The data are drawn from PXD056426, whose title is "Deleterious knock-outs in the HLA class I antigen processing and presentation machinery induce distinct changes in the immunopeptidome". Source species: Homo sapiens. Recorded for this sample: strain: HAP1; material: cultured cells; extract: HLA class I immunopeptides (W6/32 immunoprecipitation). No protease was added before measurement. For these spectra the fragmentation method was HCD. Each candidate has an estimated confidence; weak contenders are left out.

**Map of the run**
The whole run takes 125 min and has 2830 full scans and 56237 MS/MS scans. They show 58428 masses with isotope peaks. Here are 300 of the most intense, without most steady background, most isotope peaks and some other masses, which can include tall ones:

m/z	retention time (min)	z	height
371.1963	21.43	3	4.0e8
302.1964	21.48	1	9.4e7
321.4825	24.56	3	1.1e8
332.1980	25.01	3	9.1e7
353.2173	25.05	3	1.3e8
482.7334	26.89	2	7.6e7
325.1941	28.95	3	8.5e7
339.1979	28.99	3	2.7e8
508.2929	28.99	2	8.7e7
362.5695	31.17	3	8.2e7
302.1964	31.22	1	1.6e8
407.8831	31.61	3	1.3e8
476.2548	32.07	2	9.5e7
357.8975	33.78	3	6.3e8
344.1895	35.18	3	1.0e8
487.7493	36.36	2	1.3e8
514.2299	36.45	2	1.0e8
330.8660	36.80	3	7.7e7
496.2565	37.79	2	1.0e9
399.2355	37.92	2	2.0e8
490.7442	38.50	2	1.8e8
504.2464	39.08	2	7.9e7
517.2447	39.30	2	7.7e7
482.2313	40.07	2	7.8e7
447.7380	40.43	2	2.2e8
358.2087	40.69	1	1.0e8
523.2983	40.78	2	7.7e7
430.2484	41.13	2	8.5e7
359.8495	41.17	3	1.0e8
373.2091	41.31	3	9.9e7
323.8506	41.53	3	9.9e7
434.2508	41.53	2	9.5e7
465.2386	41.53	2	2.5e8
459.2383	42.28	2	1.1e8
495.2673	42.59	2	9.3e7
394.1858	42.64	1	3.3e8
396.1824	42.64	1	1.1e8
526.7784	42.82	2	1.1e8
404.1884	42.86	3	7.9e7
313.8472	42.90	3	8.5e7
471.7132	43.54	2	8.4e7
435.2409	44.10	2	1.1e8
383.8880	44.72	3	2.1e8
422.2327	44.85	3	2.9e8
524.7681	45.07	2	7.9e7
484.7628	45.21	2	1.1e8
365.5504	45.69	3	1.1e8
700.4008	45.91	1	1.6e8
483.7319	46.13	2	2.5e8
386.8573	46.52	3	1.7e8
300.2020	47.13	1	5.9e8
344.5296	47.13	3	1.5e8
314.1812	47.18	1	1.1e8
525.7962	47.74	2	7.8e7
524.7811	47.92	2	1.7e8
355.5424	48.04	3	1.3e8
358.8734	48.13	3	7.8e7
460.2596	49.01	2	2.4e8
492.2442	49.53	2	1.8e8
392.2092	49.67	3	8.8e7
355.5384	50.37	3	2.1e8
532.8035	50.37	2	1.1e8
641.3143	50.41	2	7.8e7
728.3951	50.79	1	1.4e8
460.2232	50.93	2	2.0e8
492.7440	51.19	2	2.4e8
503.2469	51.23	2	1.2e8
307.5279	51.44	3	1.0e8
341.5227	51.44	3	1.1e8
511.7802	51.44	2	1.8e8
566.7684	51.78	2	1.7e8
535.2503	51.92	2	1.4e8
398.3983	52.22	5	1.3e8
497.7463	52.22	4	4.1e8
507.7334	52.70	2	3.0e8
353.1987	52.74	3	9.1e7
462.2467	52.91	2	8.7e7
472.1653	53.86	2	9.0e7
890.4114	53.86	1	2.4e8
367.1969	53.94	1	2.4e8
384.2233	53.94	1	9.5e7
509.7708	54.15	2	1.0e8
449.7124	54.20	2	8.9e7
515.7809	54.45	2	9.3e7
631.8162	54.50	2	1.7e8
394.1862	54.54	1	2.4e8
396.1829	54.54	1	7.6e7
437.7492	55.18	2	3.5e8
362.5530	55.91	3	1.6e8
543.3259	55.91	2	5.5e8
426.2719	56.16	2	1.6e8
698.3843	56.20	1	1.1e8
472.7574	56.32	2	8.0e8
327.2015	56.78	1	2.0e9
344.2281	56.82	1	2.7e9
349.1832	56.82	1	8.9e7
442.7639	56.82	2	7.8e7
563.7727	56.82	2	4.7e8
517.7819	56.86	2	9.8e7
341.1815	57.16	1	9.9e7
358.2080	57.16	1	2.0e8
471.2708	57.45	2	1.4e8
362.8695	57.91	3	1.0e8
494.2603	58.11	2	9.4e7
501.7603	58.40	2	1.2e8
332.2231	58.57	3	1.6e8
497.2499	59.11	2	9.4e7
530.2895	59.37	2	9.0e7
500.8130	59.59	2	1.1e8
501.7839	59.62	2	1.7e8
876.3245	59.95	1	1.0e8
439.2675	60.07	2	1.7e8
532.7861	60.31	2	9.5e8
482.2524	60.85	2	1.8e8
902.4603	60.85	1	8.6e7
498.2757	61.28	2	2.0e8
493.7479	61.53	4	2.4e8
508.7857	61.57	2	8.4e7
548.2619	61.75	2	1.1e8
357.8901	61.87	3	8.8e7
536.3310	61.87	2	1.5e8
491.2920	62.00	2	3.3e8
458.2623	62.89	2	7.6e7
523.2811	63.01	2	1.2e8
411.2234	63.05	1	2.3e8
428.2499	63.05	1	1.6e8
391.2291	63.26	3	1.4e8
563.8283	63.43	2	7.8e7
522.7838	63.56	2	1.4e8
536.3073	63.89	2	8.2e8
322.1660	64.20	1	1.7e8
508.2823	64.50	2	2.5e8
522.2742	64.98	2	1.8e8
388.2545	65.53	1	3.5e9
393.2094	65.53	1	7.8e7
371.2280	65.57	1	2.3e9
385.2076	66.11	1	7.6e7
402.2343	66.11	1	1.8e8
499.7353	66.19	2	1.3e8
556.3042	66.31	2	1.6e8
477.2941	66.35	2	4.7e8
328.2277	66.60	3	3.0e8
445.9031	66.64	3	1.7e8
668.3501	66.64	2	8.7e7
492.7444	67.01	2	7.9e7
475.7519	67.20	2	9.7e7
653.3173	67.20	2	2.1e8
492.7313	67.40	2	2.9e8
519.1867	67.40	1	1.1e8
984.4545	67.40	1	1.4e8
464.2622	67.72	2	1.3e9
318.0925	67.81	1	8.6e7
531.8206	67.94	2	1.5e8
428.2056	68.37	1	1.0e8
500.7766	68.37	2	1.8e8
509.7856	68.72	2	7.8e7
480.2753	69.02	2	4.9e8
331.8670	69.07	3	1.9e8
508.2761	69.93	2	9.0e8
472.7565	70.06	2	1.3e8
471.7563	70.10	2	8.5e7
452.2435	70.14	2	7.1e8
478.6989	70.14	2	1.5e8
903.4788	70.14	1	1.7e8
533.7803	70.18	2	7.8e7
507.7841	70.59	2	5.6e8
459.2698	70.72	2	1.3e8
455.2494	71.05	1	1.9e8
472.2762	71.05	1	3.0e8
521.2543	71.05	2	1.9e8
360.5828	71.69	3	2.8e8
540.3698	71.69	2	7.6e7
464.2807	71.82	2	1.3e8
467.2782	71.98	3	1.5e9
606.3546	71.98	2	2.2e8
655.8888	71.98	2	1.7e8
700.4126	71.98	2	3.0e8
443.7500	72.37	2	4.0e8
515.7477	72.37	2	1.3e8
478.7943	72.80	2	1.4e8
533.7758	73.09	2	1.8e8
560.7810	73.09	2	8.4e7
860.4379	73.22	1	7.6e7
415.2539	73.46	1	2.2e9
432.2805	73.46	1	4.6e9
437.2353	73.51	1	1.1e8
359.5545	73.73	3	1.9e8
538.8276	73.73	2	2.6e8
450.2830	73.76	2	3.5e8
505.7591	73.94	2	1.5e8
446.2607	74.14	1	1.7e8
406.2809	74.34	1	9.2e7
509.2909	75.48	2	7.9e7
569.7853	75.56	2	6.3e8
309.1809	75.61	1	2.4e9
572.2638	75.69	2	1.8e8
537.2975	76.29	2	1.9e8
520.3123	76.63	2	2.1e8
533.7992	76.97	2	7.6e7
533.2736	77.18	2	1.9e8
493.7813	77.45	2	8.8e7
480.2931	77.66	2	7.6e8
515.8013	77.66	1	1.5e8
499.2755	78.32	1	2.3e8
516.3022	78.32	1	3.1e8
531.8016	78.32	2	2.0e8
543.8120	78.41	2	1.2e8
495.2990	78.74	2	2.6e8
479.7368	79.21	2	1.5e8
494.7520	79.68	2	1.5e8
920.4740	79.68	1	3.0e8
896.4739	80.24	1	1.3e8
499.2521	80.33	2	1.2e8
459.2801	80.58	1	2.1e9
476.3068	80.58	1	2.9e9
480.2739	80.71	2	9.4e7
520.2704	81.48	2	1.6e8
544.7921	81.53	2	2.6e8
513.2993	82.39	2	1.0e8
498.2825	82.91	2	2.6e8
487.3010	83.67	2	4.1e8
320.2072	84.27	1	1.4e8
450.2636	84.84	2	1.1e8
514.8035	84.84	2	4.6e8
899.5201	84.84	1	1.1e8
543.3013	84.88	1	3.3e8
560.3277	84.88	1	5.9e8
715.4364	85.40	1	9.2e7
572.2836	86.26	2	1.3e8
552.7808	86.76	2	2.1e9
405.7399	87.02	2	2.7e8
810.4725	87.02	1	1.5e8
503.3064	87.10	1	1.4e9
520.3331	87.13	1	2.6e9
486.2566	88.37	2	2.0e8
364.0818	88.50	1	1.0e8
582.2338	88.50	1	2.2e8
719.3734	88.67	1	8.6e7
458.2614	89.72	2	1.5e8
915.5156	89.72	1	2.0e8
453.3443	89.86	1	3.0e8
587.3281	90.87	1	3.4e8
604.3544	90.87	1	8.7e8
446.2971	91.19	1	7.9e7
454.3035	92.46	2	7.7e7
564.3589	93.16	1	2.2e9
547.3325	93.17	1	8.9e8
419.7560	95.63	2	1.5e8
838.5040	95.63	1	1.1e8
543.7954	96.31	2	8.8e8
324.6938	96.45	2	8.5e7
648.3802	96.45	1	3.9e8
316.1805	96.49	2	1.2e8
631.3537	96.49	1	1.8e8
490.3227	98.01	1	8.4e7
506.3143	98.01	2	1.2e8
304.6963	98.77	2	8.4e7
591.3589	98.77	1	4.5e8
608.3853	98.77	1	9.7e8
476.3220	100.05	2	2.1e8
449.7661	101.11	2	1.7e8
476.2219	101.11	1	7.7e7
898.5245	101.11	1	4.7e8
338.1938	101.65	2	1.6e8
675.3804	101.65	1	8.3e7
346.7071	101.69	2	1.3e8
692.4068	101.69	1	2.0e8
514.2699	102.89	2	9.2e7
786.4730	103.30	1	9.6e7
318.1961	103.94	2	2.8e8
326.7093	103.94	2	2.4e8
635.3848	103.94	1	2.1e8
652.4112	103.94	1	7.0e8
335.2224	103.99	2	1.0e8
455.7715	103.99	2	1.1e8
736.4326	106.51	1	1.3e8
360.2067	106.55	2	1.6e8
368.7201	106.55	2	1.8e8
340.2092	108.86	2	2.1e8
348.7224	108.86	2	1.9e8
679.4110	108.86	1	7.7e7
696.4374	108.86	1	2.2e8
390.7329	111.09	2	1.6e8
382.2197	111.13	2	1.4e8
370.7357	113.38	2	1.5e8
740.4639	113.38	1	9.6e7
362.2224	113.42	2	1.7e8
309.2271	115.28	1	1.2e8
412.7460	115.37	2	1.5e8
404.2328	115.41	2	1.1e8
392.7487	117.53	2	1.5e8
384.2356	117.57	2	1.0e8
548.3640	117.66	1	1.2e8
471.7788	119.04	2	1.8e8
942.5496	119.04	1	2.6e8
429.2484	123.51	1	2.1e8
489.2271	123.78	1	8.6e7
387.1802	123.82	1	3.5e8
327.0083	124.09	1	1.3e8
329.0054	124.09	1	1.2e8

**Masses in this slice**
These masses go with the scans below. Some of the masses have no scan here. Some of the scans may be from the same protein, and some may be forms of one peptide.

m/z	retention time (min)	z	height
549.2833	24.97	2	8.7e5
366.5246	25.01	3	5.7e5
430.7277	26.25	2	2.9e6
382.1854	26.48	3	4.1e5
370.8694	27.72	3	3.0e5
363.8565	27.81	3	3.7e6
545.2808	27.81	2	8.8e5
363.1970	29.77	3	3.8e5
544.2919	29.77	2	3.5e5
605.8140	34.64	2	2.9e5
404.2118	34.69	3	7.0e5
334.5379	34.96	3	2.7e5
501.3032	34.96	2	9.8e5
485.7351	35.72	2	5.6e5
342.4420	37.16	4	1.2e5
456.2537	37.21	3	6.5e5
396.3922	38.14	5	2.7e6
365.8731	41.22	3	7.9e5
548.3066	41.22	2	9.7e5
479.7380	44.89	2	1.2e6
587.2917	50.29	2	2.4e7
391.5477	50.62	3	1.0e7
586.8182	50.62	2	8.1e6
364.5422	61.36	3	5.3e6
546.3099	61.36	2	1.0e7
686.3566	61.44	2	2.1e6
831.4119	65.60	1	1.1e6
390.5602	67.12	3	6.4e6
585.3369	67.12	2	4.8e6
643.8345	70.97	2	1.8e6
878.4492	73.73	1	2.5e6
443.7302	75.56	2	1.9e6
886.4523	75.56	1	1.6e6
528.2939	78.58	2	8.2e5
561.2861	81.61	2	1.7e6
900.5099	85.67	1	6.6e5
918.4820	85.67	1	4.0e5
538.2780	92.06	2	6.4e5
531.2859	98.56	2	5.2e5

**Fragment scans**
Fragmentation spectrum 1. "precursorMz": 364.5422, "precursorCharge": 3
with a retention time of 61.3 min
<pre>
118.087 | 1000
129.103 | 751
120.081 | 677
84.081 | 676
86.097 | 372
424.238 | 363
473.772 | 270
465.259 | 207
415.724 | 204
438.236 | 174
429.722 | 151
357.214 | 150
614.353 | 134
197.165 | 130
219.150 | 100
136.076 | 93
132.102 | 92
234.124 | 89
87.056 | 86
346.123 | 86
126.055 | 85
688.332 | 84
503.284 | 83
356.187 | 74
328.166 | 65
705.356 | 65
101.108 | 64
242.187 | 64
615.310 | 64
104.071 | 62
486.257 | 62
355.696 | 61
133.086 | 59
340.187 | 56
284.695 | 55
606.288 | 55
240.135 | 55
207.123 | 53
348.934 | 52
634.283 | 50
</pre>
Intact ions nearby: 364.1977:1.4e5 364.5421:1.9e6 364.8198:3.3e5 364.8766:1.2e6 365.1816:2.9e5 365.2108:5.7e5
Peptide candidates: {"KIDEKNFVV": 0.99}
Peak identities: 84.081: imm. K-NH3; 86.097: imm. L/I; 87.056: imm. N; 101.108: a1; 118.087: y1; 120.081: imm. F; 242.187: b2; 340.187: b3-NH3; 355.696: b6-H2O++; 356.187: b6-NH3++; 357.214: b3; 429.722: b7-NH3++; 438.236: b7++; 486.257: b4; 614.353: b5

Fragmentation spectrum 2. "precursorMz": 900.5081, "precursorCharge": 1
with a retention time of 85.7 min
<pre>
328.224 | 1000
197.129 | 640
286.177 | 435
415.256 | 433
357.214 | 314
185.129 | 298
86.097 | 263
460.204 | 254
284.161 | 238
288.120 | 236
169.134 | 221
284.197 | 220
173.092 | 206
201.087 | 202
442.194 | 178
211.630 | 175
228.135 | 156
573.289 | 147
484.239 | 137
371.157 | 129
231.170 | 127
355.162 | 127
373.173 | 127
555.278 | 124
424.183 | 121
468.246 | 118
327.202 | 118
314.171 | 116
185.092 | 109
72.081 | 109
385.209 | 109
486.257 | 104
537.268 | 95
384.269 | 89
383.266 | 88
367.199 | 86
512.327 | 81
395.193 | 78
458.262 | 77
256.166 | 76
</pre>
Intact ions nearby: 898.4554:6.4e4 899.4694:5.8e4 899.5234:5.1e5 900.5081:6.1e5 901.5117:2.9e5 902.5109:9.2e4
Peptide candidates: {"TAIAESPVI": 0.99}
Peak identities: 72.081: imm. V; 86.097: imm. L/I; 169.134: internal-PV-CO; 173.092: b2; 185.092: internal-SP; 185.129: internal-AI; 197.129: internal-PV; 201.087: internal-AE; 231.170: y2; 256.166: internal-AIA; 284.161: internal-SPV; 286.177: b3; 288.120: internal-AES; 314.171: internal-IAE; 328.224: y3; 357.214: b4; 385.209: internal-AIAE; 415.256: y4; 458.262: a5; 468.246: b5-H2O; 486.257: b5; 555.278: b6-H2O; 573.289: b6

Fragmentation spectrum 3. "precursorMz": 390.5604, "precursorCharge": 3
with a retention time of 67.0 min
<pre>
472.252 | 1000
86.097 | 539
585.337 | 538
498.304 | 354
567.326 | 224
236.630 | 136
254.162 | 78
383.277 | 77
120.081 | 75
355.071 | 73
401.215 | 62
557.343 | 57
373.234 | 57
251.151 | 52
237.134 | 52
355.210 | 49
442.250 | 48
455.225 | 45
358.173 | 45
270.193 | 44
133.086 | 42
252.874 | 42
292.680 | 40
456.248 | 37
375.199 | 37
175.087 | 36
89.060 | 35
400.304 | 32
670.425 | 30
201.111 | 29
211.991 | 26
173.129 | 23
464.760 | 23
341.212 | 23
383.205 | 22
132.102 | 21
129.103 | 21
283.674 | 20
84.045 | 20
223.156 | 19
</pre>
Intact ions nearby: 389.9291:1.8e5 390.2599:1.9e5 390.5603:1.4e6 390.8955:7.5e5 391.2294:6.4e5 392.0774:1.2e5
Peptide candidates: {"RLLDSLPREA": 0.99}
Peak identities: 84.045: imm. E-H2O; 86.097: imm. L/I; 236.630: y4++; 254.162: internal-PR; 270.193: b2; 358.173: y3-NH3; 375.199: y3; 383.205: internal-PRE; 383.277: b3; 455.225: y4-NH3; 472.252: y4; 498.304: b4; 557.343: a5; 567.326: b5-H2O; 585.337: b5

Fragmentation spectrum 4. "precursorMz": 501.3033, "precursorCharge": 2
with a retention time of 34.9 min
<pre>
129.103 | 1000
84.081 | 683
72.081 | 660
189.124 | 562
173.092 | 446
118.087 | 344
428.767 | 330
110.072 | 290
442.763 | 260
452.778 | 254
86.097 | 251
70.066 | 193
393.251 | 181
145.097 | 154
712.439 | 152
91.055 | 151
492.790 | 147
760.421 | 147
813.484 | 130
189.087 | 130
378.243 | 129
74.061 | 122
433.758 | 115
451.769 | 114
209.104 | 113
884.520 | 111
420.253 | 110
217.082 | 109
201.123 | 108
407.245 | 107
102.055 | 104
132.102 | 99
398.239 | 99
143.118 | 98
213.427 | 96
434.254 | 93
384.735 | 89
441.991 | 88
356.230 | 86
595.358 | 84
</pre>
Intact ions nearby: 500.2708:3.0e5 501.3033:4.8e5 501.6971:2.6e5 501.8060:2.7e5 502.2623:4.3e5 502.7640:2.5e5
Peptide candidates: {"KLNKEVTAV": 0.99}
Peak identities: 72.081: imm. V; 74.061: imm. T; 84.081: imm. K-NH3; 86.097: imm. L/I; 102.055: imm. E; 118.087: y1; 189.124: y2; 356.230: b3; 398.239: b7-H2O++; 407.245: b7++; 433.758: b8-H2O++; 434.254: b8-NH3++; 442.763: b8++; 492.790: prec-NH3++; 595.358: b5-H2O; 712.439: b6; 760.421: y7; 813.484: b7; 884.520: b8

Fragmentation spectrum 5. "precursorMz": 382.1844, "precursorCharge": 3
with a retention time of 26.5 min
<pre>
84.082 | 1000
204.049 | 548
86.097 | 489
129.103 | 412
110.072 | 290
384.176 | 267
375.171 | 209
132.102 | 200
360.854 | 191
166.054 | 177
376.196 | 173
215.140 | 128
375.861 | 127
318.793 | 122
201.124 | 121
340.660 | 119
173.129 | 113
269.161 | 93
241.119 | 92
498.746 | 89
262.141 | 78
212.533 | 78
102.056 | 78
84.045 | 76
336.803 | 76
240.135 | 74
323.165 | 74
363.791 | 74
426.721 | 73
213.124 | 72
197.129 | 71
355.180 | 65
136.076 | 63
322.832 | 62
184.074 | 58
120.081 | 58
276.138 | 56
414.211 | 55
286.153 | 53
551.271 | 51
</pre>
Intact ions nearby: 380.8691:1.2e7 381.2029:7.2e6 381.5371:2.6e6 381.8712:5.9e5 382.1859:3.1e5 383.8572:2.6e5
Peptide candidates: {"REQHESIVM[Oxidation]": 0.98}
Peak identities: 84.045: imm. E-H2O; 86.097: imm. L/I; 102.056: imm. E; 110.072: imm. H; 166.054: y1; 201.124: y2-CH4SO; 276.138: b4++; 286.153: b2; 340.660: b5++; 360.854: prec-CH4SO+++; 375.171: b6-H2O++; 384.176: b6++; 414.211: b3; 551.271: b4

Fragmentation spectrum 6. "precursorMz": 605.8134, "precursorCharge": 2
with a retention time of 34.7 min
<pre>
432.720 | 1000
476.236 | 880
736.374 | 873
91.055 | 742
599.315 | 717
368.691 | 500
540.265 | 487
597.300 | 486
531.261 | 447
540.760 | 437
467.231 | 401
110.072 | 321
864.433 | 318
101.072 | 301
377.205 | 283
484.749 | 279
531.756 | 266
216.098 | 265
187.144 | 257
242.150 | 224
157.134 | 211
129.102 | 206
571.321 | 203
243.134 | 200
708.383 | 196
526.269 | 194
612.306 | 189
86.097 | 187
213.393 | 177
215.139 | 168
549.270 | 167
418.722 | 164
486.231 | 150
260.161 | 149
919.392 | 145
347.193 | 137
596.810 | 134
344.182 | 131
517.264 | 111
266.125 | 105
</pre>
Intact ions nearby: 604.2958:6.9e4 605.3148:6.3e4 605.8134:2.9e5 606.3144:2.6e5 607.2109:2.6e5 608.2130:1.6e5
Peptide candidates: {"REEAIHQSQL": 0.99}
Peak identities: 86.097: imm. L/I; 101.072: imm. Q; 110.072: imm. H; 216.098: internal-QS; 242.150: y2-H2O; 243.134: y2-NH3; 260.161: y2; 266.125: internal-HQ; 347.193: y3; 368.691: b6++; 432.720: b7++; 467.231: b8-H2O++; 476.236: b8++; 486.231: b4; 531.261: b9-H2O++; 531.756: b9-NH3++; 540.265: b9++; 571.321: a5; 596.810: prec-H2O++; 597.300: prec-NH3++; 599.315: b5; 612.306: y5; 708.383: a6; 736.374: b6; 864.433: b7

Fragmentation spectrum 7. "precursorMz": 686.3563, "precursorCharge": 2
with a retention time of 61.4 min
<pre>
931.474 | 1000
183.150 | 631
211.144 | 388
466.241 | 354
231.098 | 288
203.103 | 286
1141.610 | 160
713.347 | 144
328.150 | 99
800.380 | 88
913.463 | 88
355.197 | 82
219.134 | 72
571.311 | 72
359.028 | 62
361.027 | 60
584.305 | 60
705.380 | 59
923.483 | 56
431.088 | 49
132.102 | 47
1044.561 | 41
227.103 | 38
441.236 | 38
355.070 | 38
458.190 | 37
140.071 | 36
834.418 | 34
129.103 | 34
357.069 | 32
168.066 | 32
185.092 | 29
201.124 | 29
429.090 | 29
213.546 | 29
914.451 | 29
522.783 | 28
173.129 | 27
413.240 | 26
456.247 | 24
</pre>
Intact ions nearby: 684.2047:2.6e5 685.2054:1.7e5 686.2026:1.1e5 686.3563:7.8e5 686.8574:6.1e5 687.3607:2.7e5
Peptide candidates: {"TEPLPEKTQESL": 0.99}
Peak identities: 132.102: y1; 183.150: internal-PL-CO; 201.124: y2-H2O; 203.103: a2; 211.144: internal-PL; 219.134: y2; 227.103: internal-EP; 231.098: b2; 328.150: b3; 355.197: internal-PEK; 413.240: a4; 441.236: b4; 456.247: internal-PEKT; 466.241: y8++; 522.783: y9++; 571.311: y10++; 584.305: internal-PEKTQ; 705.380: y6; 713.347: internal-PEKTQE; 834.418: y7; 913.463: y8-H2O; 914.451: y8-NH3; 931.474: y8; 1044.561: y9; 1141.610: y10

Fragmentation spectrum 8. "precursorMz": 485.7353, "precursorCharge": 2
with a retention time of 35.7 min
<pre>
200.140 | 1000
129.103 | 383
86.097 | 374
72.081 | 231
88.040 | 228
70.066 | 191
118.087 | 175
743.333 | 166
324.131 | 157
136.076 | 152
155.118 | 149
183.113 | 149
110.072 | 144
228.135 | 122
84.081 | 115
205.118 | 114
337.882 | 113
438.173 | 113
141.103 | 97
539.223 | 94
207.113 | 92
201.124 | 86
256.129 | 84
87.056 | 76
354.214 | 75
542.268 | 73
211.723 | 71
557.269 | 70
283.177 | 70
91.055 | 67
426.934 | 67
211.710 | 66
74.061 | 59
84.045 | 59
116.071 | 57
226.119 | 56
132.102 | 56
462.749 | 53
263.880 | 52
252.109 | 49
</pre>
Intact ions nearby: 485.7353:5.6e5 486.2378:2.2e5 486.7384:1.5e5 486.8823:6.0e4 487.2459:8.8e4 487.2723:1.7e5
Peptide candidates: {"NIDAHNTSV": 0.98}
Peak identities: 72.081: imm. V; 74.061: imm. T; 86.097: imm. L/I; 87.056: a1; 88.040: imm. D; 110.072: imm. H; 118.087: y1; 200.140: a2; 205.118: y2; 228.135: b2; 252.109: internal-HN; 324.131: internal-DAH; 438.173: internal-DAHN; 557.269: y5; 743.333: y7

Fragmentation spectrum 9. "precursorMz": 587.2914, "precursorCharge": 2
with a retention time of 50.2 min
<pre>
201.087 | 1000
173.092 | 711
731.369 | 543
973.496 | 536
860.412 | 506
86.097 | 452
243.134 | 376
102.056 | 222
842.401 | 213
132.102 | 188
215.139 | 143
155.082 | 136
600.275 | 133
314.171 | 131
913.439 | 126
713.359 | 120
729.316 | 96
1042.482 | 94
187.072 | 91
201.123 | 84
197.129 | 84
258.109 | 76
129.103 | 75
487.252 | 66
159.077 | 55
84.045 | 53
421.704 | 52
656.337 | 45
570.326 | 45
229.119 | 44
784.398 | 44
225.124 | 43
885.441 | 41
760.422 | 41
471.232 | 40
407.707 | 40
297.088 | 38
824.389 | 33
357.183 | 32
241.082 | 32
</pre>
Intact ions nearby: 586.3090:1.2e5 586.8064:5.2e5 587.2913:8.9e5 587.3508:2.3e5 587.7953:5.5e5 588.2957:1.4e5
Peptide candidates: {"AELEGRQEEL": 0.99}
Peak identities: 84.045: imm. E-H2O; 86.097: imm. L/I; 102.056: imm. E; 132.102: y1; 159.077: internal-EG-CO; 173.092: a2; 187.072: internal-EG; 201.087: b2; 243.134: y2-H2O; 258.109: internal-QE; 314.171: b3; 357.183: y6-H2O++; 421.704: y7-H2O++; 471.232: internal-EGRQ; 487.252: y8++; 656.337: b6; 713.359: y6-H2O; 731.369: y6; 784.398: b7; 842.401: y7-H2O; 860.412: y7; 885.441: a8; 913.439: b8; 973.496: y8; 1042.482: b9

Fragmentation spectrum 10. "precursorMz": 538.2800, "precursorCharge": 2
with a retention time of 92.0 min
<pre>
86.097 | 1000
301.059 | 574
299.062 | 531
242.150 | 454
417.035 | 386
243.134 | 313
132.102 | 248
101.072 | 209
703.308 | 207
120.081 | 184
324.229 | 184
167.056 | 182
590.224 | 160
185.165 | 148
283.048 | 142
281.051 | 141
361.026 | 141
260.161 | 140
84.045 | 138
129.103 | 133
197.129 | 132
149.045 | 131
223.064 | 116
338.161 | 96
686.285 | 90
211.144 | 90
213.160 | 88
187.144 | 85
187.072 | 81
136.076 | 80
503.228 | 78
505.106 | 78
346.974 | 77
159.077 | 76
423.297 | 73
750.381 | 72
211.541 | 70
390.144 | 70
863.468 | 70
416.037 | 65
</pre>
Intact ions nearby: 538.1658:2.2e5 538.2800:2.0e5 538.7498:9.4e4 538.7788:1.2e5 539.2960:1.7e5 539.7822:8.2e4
Peptide candidates: {"AENM[Oxidation]QIIQL": 0.99}
Peak identities: 84.045: imm. E-H2O; 86.097: imm. L/I; 101.072: imm. Q; 132.102: y1; 242.150: y2-H2O; 243.134: y2-NH3; 260.161: y2; 390.144: internal-NM[Oxidation]Q; 503.228: internal-NM[Oxidation]QI; 590.224: b5; 686.285: b6-NH3; 703.308: b6

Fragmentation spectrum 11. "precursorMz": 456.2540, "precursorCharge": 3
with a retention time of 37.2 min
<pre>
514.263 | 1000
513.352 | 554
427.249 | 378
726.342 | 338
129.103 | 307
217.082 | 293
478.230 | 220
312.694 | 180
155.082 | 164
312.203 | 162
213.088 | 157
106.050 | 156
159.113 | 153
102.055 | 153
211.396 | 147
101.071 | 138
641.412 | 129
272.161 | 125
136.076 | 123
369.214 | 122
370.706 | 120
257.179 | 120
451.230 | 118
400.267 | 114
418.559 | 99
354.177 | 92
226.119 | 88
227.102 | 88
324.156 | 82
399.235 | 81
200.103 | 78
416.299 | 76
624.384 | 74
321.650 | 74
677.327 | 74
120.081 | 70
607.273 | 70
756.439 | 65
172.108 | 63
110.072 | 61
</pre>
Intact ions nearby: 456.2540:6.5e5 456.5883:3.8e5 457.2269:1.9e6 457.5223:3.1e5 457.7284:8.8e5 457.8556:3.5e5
Peptide candidates: {"REIDPDQPKRL": 0.99}
Peak identities: 101.071: imm. Q; 102.055: imm. E; 213.088: internal-DP; 226.119: internal-QP; 257.179: y4++; 312.694: y5-NH3++; 399.235: b3; 416.299: y3; 427.249: y7++; 513.352: y4; 514.263: b4; 624.384: y5-NH3; 641.412: y5; 726.342: b6; 756.439: y6

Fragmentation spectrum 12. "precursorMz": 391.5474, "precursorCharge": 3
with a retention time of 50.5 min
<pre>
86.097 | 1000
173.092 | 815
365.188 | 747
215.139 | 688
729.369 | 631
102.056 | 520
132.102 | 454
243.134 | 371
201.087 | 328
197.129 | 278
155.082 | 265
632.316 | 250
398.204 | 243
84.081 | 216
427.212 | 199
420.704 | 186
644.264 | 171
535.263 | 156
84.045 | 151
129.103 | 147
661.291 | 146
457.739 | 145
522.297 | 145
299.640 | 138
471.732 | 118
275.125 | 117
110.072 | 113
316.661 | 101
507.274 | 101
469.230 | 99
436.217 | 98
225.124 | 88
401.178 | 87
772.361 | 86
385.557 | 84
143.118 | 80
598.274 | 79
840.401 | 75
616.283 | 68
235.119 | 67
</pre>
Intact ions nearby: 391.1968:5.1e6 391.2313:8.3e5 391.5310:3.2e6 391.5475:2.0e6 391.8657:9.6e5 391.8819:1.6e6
Peptide candidates: {"REDQDKVAVL": 0.99}
Peak identities: 84.045: imm. E-H2O; 84.081: imm. K-NH3; 86.097: imm. L/I; 102.056: imm. E; 132.102: y1; 401.178: b3; 427.212: b7-H2O++; 436.217: b7++; 471.732: b8++; 644.264: b5; 772.361: b6

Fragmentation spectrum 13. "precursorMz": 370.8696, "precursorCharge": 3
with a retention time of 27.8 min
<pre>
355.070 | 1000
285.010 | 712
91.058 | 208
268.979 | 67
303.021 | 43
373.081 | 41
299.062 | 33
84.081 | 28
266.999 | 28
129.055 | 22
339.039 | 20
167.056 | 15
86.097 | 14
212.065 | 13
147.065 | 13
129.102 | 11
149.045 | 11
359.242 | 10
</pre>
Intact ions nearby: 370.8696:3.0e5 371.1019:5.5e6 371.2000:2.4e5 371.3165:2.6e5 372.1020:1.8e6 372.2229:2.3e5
Peptide candidates: {"KEEEVHARL": 0.60, "none of these": 0.40}
Peak identities: 84.081: imm. K-NH3; 86.097: imm. L/I; 359.242: y3

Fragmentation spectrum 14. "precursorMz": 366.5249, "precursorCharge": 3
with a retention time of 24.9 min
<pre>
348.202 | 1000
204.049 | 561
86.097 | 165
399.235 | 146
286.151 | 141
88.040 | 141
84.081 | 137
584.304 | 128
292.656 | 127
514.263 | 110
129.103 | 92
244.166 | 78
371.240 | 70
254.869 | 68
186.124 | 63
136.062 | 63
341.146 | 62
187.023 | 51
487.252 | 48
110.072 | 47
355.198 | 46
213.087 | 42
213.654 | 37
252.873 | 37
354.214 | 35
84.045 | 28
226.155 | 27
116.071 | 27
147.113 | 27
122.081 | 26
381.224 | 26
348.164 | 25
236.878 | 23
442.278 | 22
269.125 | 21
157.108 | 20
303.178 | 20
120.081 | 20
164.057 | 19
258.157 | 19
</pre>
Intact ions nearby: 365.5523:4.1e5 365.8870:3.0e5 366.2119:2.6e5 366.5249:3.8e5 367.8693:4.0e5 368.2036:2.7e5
Against scan 11, the neutral mass is about 269.19 Da lighter. Shared peaks include scan 11's b3 and b4. Shifted by that mass, divided by the ion's charge: scan 11's y3 to 147.113 (y1 here), y4 to 244.166 (y2 here), y6 to 487.252 (y4 here), y7++ to 292.656 (y5++ here).
Peptide candidates: {"REIDPDQPK": 0.99}
Peak identities: 84.045: imm. E-H2O; 84.081: imm. K-NH3; 86.097: imm. L/I; 88.040: imm. D; 129.103: y1-H2O; 147.113: y1; 226.155: y2-H2O; 244.166: y2; 258.157: a2; 269.125: b2-NH3; 286.151: b2; 292.656: y5++; 341.146: internal-PDQ; 354.214: y3-H2O; 355.198: y3-NH3; 371.240: a3; 381.224: b3-H2O; 399.235: b3; 487.252: y4; 514.263: b4; 584.304: y5

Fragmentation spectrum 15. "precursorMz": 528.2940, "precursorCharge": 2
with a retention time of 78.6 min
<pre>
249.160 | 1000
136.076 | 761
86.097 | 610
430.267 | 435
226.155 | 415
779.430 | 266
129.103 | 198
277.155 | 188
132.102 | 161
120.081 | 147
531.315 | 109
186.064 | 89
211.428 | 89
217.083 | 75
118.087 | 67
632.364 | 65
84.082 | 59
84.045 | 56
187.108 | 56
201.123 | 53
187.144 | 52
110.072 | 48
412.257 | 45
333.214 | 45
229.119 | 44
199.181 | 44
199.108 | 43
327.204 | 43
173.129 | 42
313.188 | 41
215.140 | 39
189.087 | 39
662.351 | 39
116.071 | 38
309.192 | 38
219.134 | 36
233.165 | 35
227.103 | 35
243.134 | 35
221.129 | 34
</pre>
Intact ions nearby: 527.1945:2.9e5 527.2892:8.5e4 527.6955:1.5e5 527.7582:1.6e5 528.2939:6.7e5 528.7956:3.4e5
Peptide candidates: {"YIFTTPKSV": 0.99}
Peak identities: 84.082: imm. K-NH3; 86.097: imm. L/I; 118.087: y1; 120.081: imm. F; 136.076: imm. Y; 187.108: y2-H2O; 199.108: internal-TP; 226.155: internal-PK; 249.160: a2; 277.155: b2; 309.192: internal-TPK-H2O; 313.188: internal-PKS; 327.204: internal-TPK; 333.214: y3; 412.257: y4-H2O; 430.267: y4; 531.315: y5; 632.364: y6; 779.430: y7

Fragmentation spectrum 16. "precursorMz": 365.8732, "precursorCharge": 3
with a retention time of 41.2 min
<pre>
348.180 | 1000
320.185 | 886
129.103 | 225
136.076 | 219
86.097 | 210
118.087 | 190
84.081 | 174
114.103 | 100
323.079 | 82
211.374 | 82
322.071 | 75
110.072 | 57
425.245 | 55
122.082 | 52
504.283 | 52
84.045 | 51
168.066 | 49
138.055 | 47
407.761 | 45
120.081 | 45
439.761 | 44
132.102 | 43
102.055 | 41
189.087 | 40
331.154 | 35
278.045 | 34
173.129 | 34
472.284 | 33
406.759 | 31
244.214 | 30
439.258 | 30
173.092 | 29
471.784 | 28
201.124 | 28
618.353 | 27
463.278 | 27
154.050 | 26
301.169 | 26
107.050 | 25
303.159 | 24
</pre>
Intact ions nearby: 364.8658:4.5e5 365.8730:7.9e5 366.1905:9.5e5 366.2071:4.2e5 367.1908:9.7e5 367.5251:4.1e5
Peptide candidates: {"KTNEKLYTV": 0.90}
Peak identities: 84.045: imm. E-H2O; 84.081: imm. K-NH3; 86.097: imm. L/I; 102.055: imm. E; 118.087: y1; 136.076: imm. Y; 201.124: y2-H2O; 301.169: b5++

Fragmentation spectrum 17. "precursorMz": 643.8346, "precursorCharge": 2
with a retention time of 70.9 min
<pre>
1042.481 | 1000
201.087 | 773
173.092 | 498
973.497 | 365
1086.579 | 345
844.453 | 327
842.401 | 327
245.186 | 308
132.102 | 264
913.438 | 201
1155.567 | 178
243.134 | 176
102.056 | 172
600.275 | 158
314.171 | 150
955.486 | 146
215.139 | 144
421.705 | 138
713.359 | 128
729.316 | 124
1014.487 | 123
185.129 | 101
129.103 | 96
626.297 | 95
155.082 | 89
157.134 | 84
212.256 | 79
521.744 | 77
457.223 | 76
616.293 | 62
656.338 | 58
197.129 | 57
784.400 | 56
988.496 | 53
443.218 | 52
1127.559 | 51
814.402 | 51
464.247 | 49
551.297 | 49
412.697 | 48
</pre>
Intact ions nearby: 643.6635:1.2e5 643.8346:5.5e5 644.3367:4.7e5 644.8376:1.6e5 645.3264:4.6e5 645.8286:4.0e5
Compared with scan 9, the neutral mass is about 113.09 Da heavier. Shared peaks include that scan's b2, b3, b6, b7, b8, b9 and y1. Shifted by that mass: that scan's y6 to 844.453 (y7 here), y7 to 973.497 (y8 here), y8 to 1086.579 (y9 here).
Peptide candidates: {"AELEGRQEELL": 0.99}
Peak identities: 102.056: imm. E; 132.102: y1; 173.092: a2; 201.087: b2; 215.139: internal-EL-CO; 243.134: internal-EL; 245.186: y2; 314.171: b3; 443.218: b4; 457.223: b8++; 521.744: b9++; 656.338: b6; 784.400: b7; 844.453: y7; 913.438: b8; 955.486: y8-H2O; 973.497: y8; 1014.487: a9; 1042.481: b9; 1086.579: y9; 1155.567: b10

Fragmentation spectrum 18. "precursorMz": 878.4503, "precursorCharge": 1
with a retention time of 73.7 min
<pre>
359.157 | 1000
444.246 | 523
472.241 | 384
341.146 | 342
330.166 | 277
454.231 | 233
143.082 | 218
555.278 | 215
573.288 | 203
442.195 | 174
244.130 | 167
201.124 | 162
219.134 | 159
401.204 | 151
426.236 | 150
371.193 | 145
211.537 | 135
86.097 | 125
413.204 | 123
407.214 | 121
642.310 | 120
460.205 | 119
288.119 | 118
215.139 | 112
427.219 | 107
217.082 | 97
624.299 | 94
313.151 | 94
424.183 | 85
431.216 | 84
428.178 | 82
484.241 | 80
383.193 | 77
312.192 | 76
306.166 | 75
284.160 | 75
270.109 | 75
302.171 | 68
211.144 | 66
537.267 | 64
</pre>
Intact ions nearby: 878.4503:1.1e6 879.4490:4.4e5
Peptide candidates: {"AATDITSSL": 0.99}
Peak identities: 86.097: imm. L/I; 143.082: b2; 201.124: y2-H2O; 215.139: internal-IT; 217.082: internal-TD; 219.134: y2; 244.130: b3; 270.109: internal-ATD-H2O; 284.160: internal-ITS-H2O; 288.119: internal-ATD; 302.171: internal-ITS; 306.166: y3; 330.166: internal-TDI; 341.146: b4-H2O; 359.157: b4; 401.204: internal-ATDI; 407.214: y4; 431.216: internal-TDIT; 444.246: a5; 454.231: b5-H2O; 472.241: b5; 555.278: b6-H2O; 573.288: b6; 642.310: b7-H2O

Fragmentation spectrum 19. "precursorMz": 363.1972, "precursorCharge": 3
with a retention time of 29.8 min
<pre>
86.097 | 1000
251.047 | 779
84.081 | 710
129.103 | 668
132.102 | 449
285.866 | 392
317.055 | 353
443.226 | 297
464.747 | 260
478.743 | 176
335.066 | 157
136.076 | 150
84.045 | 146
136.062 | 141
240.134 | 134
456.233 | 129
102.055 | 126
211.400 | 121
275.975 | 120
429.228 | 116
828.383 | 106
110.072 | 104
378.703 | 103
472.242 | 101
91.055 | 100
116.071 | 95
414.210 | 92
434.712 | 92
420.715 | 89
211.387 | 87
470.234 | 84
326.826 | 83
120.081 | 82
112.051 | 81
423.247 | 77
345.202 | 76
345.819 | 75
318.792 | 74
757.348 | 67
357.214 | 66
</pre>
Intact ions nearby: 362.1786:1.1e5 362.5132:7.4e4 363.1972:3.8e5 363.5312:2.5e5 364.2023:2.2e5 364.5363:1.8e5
Peptide candidates: {"KEVDQREAL": 0.99}
Peak identities: 84.045: imm. E-H2O; 84.081: imm. K-NH3; 86.097: imm. L/I; 102.055: imm. E; 132.102: y1; 240.134: b2-H2O; 357.214: b3; 378.703: b6++; 414.210: internal-QRE; 434.712: b7-NH3++; 443.226: b7++; 470.234: b8-NH3++; 472.242: b4; 478.743: b8++

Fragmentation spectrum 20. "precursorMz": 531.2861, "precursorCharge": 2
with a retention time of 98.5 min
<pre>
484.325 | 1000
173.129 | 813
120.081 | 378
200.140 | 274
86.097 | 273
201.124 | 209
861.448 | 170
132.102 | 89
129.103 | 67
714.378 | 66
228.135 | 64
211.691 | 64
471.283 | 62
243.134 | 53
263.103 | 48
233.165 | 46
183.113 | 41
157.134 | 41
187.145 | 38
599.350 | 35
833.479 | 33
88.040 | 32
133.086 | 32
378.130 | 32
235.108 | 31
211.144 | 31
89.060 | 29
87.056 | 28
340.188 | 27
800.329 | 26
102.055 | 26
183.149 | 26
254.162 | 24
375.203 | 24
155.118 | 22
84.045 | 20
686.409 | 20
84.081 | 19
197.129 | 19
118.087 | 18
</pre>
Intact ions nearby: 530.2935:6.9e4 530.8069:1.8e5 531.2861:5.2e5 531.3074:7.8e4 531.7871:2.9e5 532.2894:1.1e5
Peptide candidates: {"SLFDDPRVL": 0.99}
Peak identities: 86.097: imm. L/I; 88.040: imm. D; 120.081: imm. F; 132.102: y1; 173.129: a2; 183.113: b2-H2O; 201.124: b2; 235.108: internal-FD-CO; 254.162: internal-PR; 263.103: internal-FD; 378.130: internal-FDD; 484.325: y4; 599.350: y5; 714.378: y6; 861.448: y7

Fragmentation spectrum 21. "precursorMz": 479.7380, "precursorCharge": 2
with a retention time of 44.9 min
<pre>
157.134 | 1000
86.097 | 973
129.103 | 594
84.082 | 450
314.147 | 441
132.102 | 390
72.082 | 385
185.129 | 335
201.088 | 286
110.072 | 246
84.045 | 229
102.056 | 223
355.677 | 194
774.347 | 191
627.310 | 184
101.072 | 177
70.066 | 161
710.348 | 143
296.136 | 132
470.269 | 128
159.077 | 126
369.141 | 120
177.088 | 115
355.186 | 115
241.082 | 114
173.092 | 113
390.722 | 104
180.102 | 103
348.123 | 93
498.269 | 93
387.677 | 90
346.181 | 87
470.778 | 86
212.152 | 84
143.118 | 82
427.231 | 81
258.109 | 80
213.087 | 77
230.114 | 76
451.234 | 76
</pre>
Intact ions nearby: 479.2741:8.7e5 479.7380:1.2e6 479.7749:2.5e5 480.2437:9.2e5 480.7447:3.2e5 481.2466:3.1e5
Peptide candidates: {"ALM[Oxidation]EAIHSA": 0.99}
Peak identities: 84.045: imm. E-H2O; 86.097: imm. L/I; 102.056: imm. E; 110.072: imm. H; 157.134: a2; 159.077: y2-H2O; 173.092: internal-EA-CO; 177.088: y2; 185.129: b2; 201.088: internal-EA; 296.136: y3-H2O; 314.147: y3; 348.123: internal-M[Oxidation]EA; 355.677: y7-CH4SO++; 387.677: y7++; 427.231: y4; 451.234: internal-EAIH; 498.269: y5; 627.310: y6; 710.348: y7-CH4SO; 774.347: y7

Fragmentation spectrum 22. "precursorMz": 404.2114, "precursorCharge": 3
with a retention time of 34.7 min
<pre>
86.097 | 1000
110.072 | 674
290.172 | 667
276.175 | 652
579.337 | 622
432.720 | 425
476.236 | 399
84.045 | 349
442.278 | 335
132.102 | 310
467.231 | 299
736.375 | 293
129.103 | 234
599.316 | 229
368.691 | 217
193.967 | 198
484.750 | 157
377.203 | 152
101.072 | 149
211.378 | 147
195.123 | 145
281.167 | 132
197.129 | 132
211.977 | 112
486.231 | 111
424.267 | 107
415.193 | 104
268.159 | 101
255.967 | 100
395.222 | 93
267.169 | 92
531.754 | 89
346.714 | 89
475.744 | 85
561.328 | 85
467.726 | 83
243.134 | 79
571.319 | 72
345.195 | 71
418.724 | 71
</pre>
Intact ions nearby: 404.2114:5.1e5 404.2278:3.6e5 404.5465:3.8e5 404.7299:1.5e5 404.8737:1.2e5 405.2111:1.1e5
Same neutral mass as scan 6, at another charge and at about the same time. Shared peaks include that scan's b4, b5, b6, b6++, b7++ and b8++.
Peptide candidates: {"REEAIHQSQL": 0.99}
Peak identities: 84.045: imm. E-H2O; 86.097: imm. L/I; 101.072: imm. Q; 110.072: imm. H; 132.102: y1; 243.134: y2-NH3; 368.691: b6++; 415.193: b3; 432.720: b7++; 467.231: b8-H2O++; 467.726: b8-NH3++; 476.236: b8++; 486.231: b4; 531.754: b9-NH3++; 571.319: a5; 599.316: b5; 736.375: b6

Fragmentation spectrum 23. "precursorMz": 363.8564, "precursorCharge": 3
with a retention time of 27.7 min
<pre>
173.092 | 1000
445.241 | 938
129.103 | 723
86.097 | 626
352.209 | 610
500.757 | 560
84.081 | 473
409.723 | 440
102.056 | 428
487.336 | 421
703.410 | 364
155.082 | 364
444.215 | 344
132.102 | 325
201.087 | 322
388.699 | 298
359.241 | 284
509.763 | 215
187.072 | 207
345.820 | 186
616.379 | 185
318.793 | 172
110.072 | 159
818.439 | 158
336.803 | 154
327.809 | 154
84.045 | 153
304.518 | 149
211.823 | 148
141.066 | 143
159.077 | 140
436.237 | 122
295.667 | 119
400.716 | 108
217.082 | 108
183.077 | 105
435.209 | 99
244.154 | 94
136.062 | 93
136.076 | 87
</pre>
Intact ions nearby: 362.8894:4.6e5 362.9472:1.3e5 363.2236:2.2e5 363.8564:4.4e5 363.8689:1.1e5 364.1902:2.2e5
Peptide candidates: {"AEADSEKARL": 0.99}
Peak identities: 84.045: imm. E-H2O; 84.081: imm. K-NH3; 86.097: imm. L/I; 102.056: imm. E; 132.102: y1; 159.077: internal-AD-CO; 173.092: a2; 183.077: b2-H2O; 187.072: internal-AD; 201.087: b2; 217.082: internal-SE; 352.209: y6++; 359.241: y3; 400.716: y7-H2O++; 409.723: y7++; 436.237: y8-H2O++; 445.241: y8++; 487.336: y4; 500.757: y9-H2O++; 509.763: y9++; 616.379: y5; 703.410: y6; 818.439: y7

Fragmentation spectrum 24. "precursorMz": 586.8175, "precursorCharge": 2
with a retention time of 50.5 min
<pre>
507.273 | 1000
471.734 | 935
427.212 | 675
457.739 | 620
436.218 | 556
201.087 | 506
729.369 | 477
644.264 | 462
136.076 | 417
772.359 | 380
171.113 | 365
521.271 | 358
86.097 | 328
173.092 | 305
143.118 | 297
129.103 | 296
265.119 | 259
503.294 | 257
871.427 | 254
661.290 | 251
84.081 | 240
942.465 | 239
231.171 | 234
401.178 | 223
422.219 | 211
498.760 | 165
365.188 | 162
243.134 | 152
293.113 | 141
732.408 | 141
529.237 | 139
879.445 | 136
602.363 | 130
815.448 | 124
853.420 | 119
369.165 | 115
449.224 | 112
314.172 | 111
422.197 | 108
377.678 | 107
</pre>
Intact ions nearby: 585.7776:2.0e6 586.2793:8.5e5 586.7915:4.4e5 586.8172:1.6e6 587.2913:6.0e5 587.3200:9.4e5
Same neutral mass as scan 12, at another charge and at about the same time. Recurring here: scan 12's b3, b5, b6, b7++ and b8++.
Peptide candidates: {"REDQDKVAVL": 0.99}
Peak identities: 84.081: imm. K-NH3; 86.097: imm. L/I; 143.118: internal-VA-CO; 171.113: internal-VA; 231.171: y2; 377.678: b6-H2O++; 401.178: b3; 427.212: b7-H2O++; 436.218: b7++; 471.734: b8++; 521.271: b9++; 529.237: b4; 644.264: b5; 772.359: b6; 853.420: b7-H2O; 871.427: b7; 942.465: b8

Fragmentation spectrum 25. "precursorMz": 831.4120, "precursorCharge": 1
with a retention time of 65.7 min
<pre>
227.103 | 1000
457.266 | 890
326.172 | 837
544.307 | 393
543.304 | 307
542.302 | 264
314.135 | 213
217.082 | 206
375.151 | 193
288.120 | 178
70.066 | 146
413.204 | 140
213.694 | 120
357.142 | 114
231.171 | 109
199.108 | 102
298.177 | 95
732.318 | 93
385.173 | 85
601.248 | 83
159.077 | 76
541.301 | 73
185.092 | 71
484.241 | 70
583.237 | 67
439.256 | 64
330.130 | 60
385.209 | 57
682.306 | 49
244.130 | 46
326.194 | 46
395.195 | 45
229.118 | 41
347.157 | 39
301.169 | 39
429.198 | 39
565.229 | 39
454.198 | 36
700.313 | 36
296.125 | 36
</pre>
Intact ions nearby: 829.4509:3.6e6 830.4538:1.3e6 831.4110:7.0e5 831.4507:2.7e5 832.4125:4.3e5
Peptide candidates: {"SEASPEVL": 0.99}
Peak identities: 70.066: imm. P; 217.082: b2; 231.171: y2; 288.120: b3; 296.125: internal-SPE-H2O; 314.135: internal-SPE; 326.172: internal-PEV; 347.157: a4; 357.142: b4-H2O; 375.151: b4; 385.173: internal-EASP; 413.204: internal-SPEV; 439.256: y4-H2O; 454.198: b5-H2O; 457.266: y4; 583.237: b6-H2O; 601.248: b6; 682.306: b7-H2O; 700.313: b7

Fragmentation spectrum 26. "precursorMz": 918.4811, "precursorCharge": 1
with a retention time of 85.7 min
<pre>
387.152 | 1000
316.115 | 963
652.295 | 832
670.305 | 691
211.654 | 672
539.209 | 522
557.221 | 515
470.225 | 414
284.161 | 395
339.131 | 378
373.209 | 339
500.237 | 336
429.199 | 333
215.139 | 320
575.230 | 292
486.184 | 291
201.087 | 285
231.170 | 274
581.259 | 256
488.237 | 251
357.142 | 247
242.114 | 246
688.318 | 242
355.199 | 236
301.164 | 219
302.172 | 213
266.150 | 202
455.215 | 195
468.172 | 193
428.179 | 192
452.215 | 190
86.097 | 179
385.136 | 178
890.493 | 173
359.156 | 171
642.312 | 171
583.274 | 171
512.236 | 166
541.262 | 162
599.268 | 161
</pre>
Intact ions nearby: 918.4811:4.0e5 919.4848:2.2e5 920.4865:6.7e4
Peptide candidates: {"AEDASTLIV": 0.99}
Peak identities: 86.097: imm. L/I; 201.087: b2; 231.170: y2; 284.161: internal-STL-H2O; 302.172: internal-STL; 316.115: b3; 359.156: a4; 373.209: internal-ASTL; 387.152: b4; 557.221: b6-H2O; 575.230: b6; 670.305: b7-H2O; 688.318: b7

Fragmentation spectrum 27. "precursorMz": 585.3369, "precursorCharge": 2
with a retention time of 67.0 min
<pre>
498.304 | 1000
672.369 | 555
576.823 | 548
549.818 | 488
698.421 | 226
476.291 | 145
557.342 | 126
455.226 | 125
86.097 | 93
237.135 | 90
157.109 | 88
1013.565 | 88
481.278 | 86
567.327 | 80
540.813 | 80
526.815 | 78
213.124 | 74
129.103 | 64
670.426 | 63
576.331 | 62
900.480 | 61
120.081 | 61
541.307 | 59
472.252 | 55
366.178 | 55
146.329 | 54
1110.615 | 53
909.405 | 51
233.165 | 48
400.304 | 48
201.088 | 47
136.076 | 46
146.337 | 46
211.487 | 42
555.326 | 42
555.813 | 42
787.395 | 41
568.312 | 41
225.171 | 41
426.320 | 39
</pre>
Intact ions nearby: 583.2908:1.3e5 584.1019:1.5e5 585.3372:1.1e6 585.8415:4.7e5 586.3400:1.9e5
Peptide candidates: {"RLLDSLPREA": 0.99}
Peak identities: 86.097: imm. L/I; 201.088: y2-H2O; 455.226: y4-NH3; 472.252: y4; 476.291: b8++; 481.278: b4-NH3; 498.304: b4; 540.813: b9++; 567.327: b5-H2O; 568.312: b5-NH3; 576.331: prec-H2O++; 576.823: prec-NH3++; 670.426: a6; 672.369: y6; 698.421: b6; 787.395: y7; 900.480: y8; 1013.565: y9

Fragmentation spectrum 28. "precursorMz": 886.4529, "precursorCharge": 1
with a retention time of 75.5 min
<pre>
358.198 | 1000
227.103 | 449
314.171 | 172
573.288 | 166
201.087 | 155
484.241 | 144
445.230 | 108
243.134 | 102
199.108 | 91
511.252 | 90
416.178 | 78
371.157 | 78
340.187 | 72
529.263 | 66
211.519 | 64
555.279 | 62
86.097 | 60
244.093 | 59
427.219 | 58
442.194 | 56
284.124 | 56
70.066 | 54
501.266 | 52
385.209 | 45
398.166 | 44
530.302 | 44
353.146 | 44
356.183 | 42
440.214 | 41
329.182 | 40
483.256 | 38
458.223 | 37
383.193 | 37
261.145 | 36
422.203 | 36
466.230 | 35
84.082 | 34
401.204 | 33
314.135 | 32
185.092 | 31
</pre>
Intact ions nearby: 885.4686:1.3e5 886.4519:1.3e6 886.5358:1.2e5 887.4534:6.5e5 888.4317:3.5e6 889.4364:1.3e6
Peptide candidates: {"AELAGSPEL": 0.99}
Peak identities: 70.066: imm. P; 86.097: imm. L/I; 185.092: internal-SP; 199.108: internal-PE-CO; 201.087: b2; 227.103: internal-PE; 243.134: y2-H2O; 261.145: y2; 314.135: internal-SPE; 314.171: b3; 329.182: internal-LAGS; 340.187: y3-H2O; 358.198: y3; 371.157: internal-GSPE; 385.209: b4; 427.219: y4-H2O; 445.230: y4; 484.241: y5-H2O; 501.266: a6; 511.252: b6-H2O; 529.263: b6; 555.279: y6-H2O; 573.288: y6

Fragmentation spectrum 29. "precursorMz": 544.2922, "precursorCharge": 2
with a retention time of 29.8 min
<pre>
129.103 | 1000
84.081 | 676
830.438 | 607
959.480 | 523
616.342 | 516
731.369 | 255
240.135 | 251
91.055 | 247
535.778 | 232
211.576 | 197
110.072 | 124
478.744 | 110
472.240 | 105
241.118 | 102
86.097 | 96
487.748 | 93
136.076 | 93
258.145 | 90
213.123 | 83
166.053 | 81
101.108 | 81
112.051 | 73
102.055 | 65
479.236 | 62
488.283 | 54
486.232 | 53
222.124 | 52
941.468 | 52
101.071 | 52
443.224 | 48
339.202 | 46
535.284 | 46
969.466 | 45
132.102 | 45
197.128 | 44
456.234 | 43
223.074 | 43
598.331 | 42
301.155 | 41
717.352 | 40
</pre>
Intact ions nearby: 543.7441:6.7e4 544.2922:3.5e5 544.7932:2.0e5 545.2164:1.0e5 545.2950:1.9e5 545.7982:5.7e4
The same neutral mass as scan 19, in a different charge state and at about the same time. The peaks in common include scan 19's b4, b7++, b8++ and y1.
Peptide candidates: {"KEVDQREAL": 0.99}
Peak identities: 84.081: imm. K-NH3; 86.097: imm. L/I; 101.071: imm. Q; 101.108: a1; 102.055: imm. E; 132.102: y1; 240.135: b2-H2O; 241.118: b2-NH3; 258.145: b2; 339.202: b3-H2O; 443.224: b7++; 472.240: b4; 478.744: b8++; 488.283: y4; 535.284: prec-H2O++; 535.778: prec-NH3++; 598.331: y5-H2O; 616.342: y5; 731.369: y6; 830.438: y7; 941.468: y8-H2O; 959.480: y8

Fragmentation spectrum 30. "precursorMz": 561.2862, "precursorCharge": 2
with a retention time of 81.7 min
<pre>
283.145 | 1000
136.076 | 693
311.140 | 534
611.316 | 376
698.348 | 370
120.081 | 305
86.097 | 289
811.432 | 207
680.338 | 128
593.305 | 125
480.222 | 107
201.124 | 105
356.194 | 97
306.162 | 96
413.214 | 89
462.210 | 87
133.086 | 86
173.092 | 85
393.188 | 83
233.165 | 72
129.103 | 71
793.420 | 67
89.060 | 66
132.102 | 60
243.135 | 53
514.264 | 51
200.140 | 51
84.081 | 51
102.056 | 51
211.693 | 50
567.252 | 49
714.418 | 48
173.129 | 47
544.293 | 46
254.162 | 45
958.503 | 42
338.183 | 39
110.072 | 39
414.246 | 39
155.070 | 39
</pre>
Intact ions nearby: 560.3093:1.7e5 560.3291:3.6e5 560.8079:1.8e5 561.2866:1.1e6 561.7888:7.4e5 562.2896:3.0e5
Peptide candidates: {"YFISPTGHSL": 0.99}
Peak identities: 86.097: imm. L/I; 110.072: imm. H; 120.081: imm. F; 132.102: y1; 136.076: imm. Y; 201.124: y2-H2O; 283.145: a2; 306.162: y6++; 311.140: b2; 338.183: y3-H2O; 356.194: y3; 393.188: internal-PTGH; 413.214: y4; 480.222: internal-PTGHS; 514.264: y5; 593.305: y6-H2O; 611.316: y6; 680.338: y7-H2O; 698.348: y7; 793.420: y8-H2O; 811.432: y8; 958.503: y9

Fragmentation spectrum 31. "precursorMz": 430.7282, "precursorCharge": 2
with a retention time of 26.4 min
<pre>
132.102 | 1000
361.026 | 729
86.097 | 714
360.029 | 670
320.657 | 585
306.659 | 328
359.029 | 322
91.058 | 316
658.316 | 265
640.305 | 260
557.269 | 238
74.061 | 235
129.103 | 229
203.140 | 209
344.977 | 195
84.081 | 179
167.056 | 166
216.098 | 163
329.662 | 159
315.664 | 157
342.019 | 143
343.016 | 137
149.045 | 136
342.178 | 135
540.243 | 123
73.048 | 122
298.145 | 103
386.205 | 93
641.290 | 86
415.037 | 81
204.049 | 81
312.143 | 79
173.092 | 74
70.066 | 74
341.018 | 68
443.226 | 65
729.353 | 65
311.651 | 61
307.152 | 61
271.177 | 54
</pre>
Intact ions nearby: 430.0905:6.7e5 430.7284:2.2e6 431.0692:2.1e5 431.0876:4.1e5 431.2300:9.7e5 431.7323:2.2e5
Peptide candidates: {"KAADGNTAL": 0.99}
Peak identities: 74.061: imm. T; 84.081: imm. K-NH3; 86.097: imm. L/I; 132.102: y1; 173.092: internal-TA; 203.140: y2; 216.098: internal-NT; 271.177: b3; 320.657: b7-H2O++; 329.662: b7++; 386.205: b4; 443.226: b5; 540.243: b6-NH3; 557.269: b6; 640.305: b7-H2O; 641.290: b7-NH3; 658.316: b7; 729.353: b8

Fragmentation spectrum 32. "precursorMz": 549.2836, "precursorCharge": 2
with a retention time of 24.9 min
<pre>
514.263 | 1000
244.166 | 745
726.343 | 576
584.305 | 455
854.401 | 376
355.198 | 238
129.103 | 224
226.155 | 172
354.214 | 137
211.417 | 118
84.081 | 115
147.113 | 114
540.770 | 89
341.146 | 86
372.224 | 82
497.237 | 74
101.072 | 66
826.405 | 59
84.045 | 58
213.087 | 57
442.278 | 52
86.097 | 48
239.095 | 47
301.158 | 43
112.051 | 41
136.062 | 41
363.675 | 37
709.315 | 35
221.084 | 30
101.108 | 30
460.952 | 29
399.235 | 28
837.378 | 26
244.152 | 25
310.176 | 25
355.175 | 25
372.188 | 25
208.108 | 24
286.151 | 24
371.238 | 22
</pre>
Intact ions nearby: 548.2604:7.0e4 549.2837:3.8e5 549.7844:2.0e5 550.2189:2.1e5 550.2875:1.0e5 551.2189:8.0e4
The same neutral mass as scan 14, in a different charge state and at about the same time. Recurring here: that scan's b2, b3, b4, y1, y2 and y5.
Peptide candidates: {"REIDPDQPK": 0.99}
Peak identities: 84.045: imm. E-H2O; 84.081: imm. K-NH3; 86.097: imm. L/I; 101.072: imm. Q; 101.108: imm. K; 129.103: y1-H2O; 147.113: y1; 213.087: internal-DP; 226.155: y2-H2O; 244.166: y2; 286.151: b2; 341.146: internal-PDQ; 354.214: y3-H2O; 355.198: y3-NH3; 363.675: b6++; 371.238: a3; 372.224: y3; 399.235: b3; 497.237: b4-NH3; 514.263: b4; 540.770: prec-NH3++; 584.305: y5; 709.315: b6-NH3; 726.343: b6; 826.405: a7; 837.378: b7-NH3; 854.401: b7

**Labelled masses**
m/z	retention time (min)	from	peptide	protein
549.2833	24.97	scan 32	REIDPDQPK	INTS6L
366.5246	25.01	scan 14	REIDPDQPK	INTS6L
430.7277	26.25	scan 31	KAADGNTAL	ASAP3
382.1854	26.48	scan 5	REQHESIVM[Oxidation]	CEP152
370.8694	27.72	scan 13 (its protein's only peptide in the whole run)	KEEEVHARL (uncertain)	KANSL1L, if the peptide is right (rests on one peptide)
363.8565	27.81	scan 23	AEADSEKARL	ODF2
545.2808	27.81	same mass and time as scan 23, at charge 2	AEADSEKARL	ODF2
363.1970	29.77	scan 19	KEVDQREAL	TRIP10
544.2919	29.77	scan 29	KEVDQREAL	TRIP10
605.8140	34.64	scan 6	REEAIHQSQL	ODF2
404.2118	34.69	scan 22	REEAIHQSQL	ODF2
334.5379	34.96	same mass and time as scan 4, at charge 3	KLNKEVTAV	CEP152
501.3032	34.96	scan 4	KLNKEVTAV	CEP152
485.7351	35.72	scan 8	NIDAHNTSV	CEP192
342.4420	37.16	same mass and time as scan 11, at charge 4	REIDPDQPKRL	INTS6L
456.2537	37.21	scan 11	REIDPDQPKRL	INTS6L
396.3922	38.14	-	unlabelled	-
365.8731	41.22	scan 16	KTNEKLYTV	PDS5A
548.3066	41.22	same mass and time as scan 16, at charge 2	KTNEKLYTV	PDS5A
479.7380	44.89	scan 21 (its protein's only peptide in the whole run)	ALM[Oxidation]EAIHSA	COBL (rests on one peptide)
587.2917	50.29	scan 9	AELEGRQEEL	CCDC85B
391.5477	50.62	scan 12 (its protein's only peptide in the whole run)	REDQDKVAVL	ACAT2 (rests on one peptide)
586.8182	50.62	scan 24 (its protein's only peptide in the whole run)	REDQDKVAVL	ACAT2 (rests on one peptide)
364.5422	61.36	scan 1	KIDEKNFVV	RAD23B
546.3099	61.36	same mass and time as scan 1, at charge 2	KIDEKNFVV	RAD23B
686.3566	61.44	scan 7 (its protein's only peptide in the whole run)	TEPLPEKTQESL	TPD52 (rests on one peptide)
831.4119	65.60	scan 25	SEASPEVL	LTN1
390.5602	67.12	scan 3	RLLDSLPREA	LONP2
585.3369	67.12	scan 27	RLLDSLPREA	LONP2
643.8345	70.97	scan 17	AELEGRQEELL	CCDC85B
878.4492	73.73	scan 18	AATDITSSL	PIEZO1
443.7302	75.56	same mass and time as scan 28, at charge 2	AELAGSPEL	HS1BP3
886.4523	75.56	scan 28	AELAGSPEL	HS1BP3
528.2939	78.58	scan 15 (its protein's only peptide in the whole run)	YIFTTPKSV	FNDC3A (rests on one peptide)
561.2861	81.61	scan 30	YFISPTGHSL	SEPTIN10 (or a close relative)
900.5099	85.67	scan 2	TAIAESPVI	CEP192
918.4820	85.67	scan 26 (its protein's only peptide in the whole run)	AEDASTLIV	WDR76 (rests on one peptide)
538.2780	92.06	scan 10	AENM[Oxidation]QIIQL	CEP152
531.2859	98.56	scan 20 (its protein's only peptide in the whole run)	SLFDDPRVL	TRIM13 (rests on one peptide)

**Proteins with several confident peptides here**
- Scans 2 and 8: 2 peptides of Centrosomal protein of 192 kDa (CEP192, Q8TEP8). These scans cover residues 536-544 and 1487-1495 of its 2537 residues.
- Scans 4, 5 and 10: 3 peptides of Centrosomal protein of 152 kDa (CEP152, O94986). These scans cover residues 233-241, 356-364 and 721-729 of its 1710 residues.
- Scans 6, 22 and 23: 2 peptides of Outer dense fiber protein 2 (ODF2, Q5BJF6). These scans cover residues 298-307 and 690-699 of its 829 residues.
- Scans 9 and 17: 2 peptides of Coiled-coil domain-containing protein 85B (CCDC85B, Q15834). These scans cover residues 121-131 of its 202 residues.
- Scans 11, 14 and 32: 2 peptides of Integrator complex subunit 6-like (INTS6L, Q5JSJ4). These scans cover residues 569-579 of its 861 residues.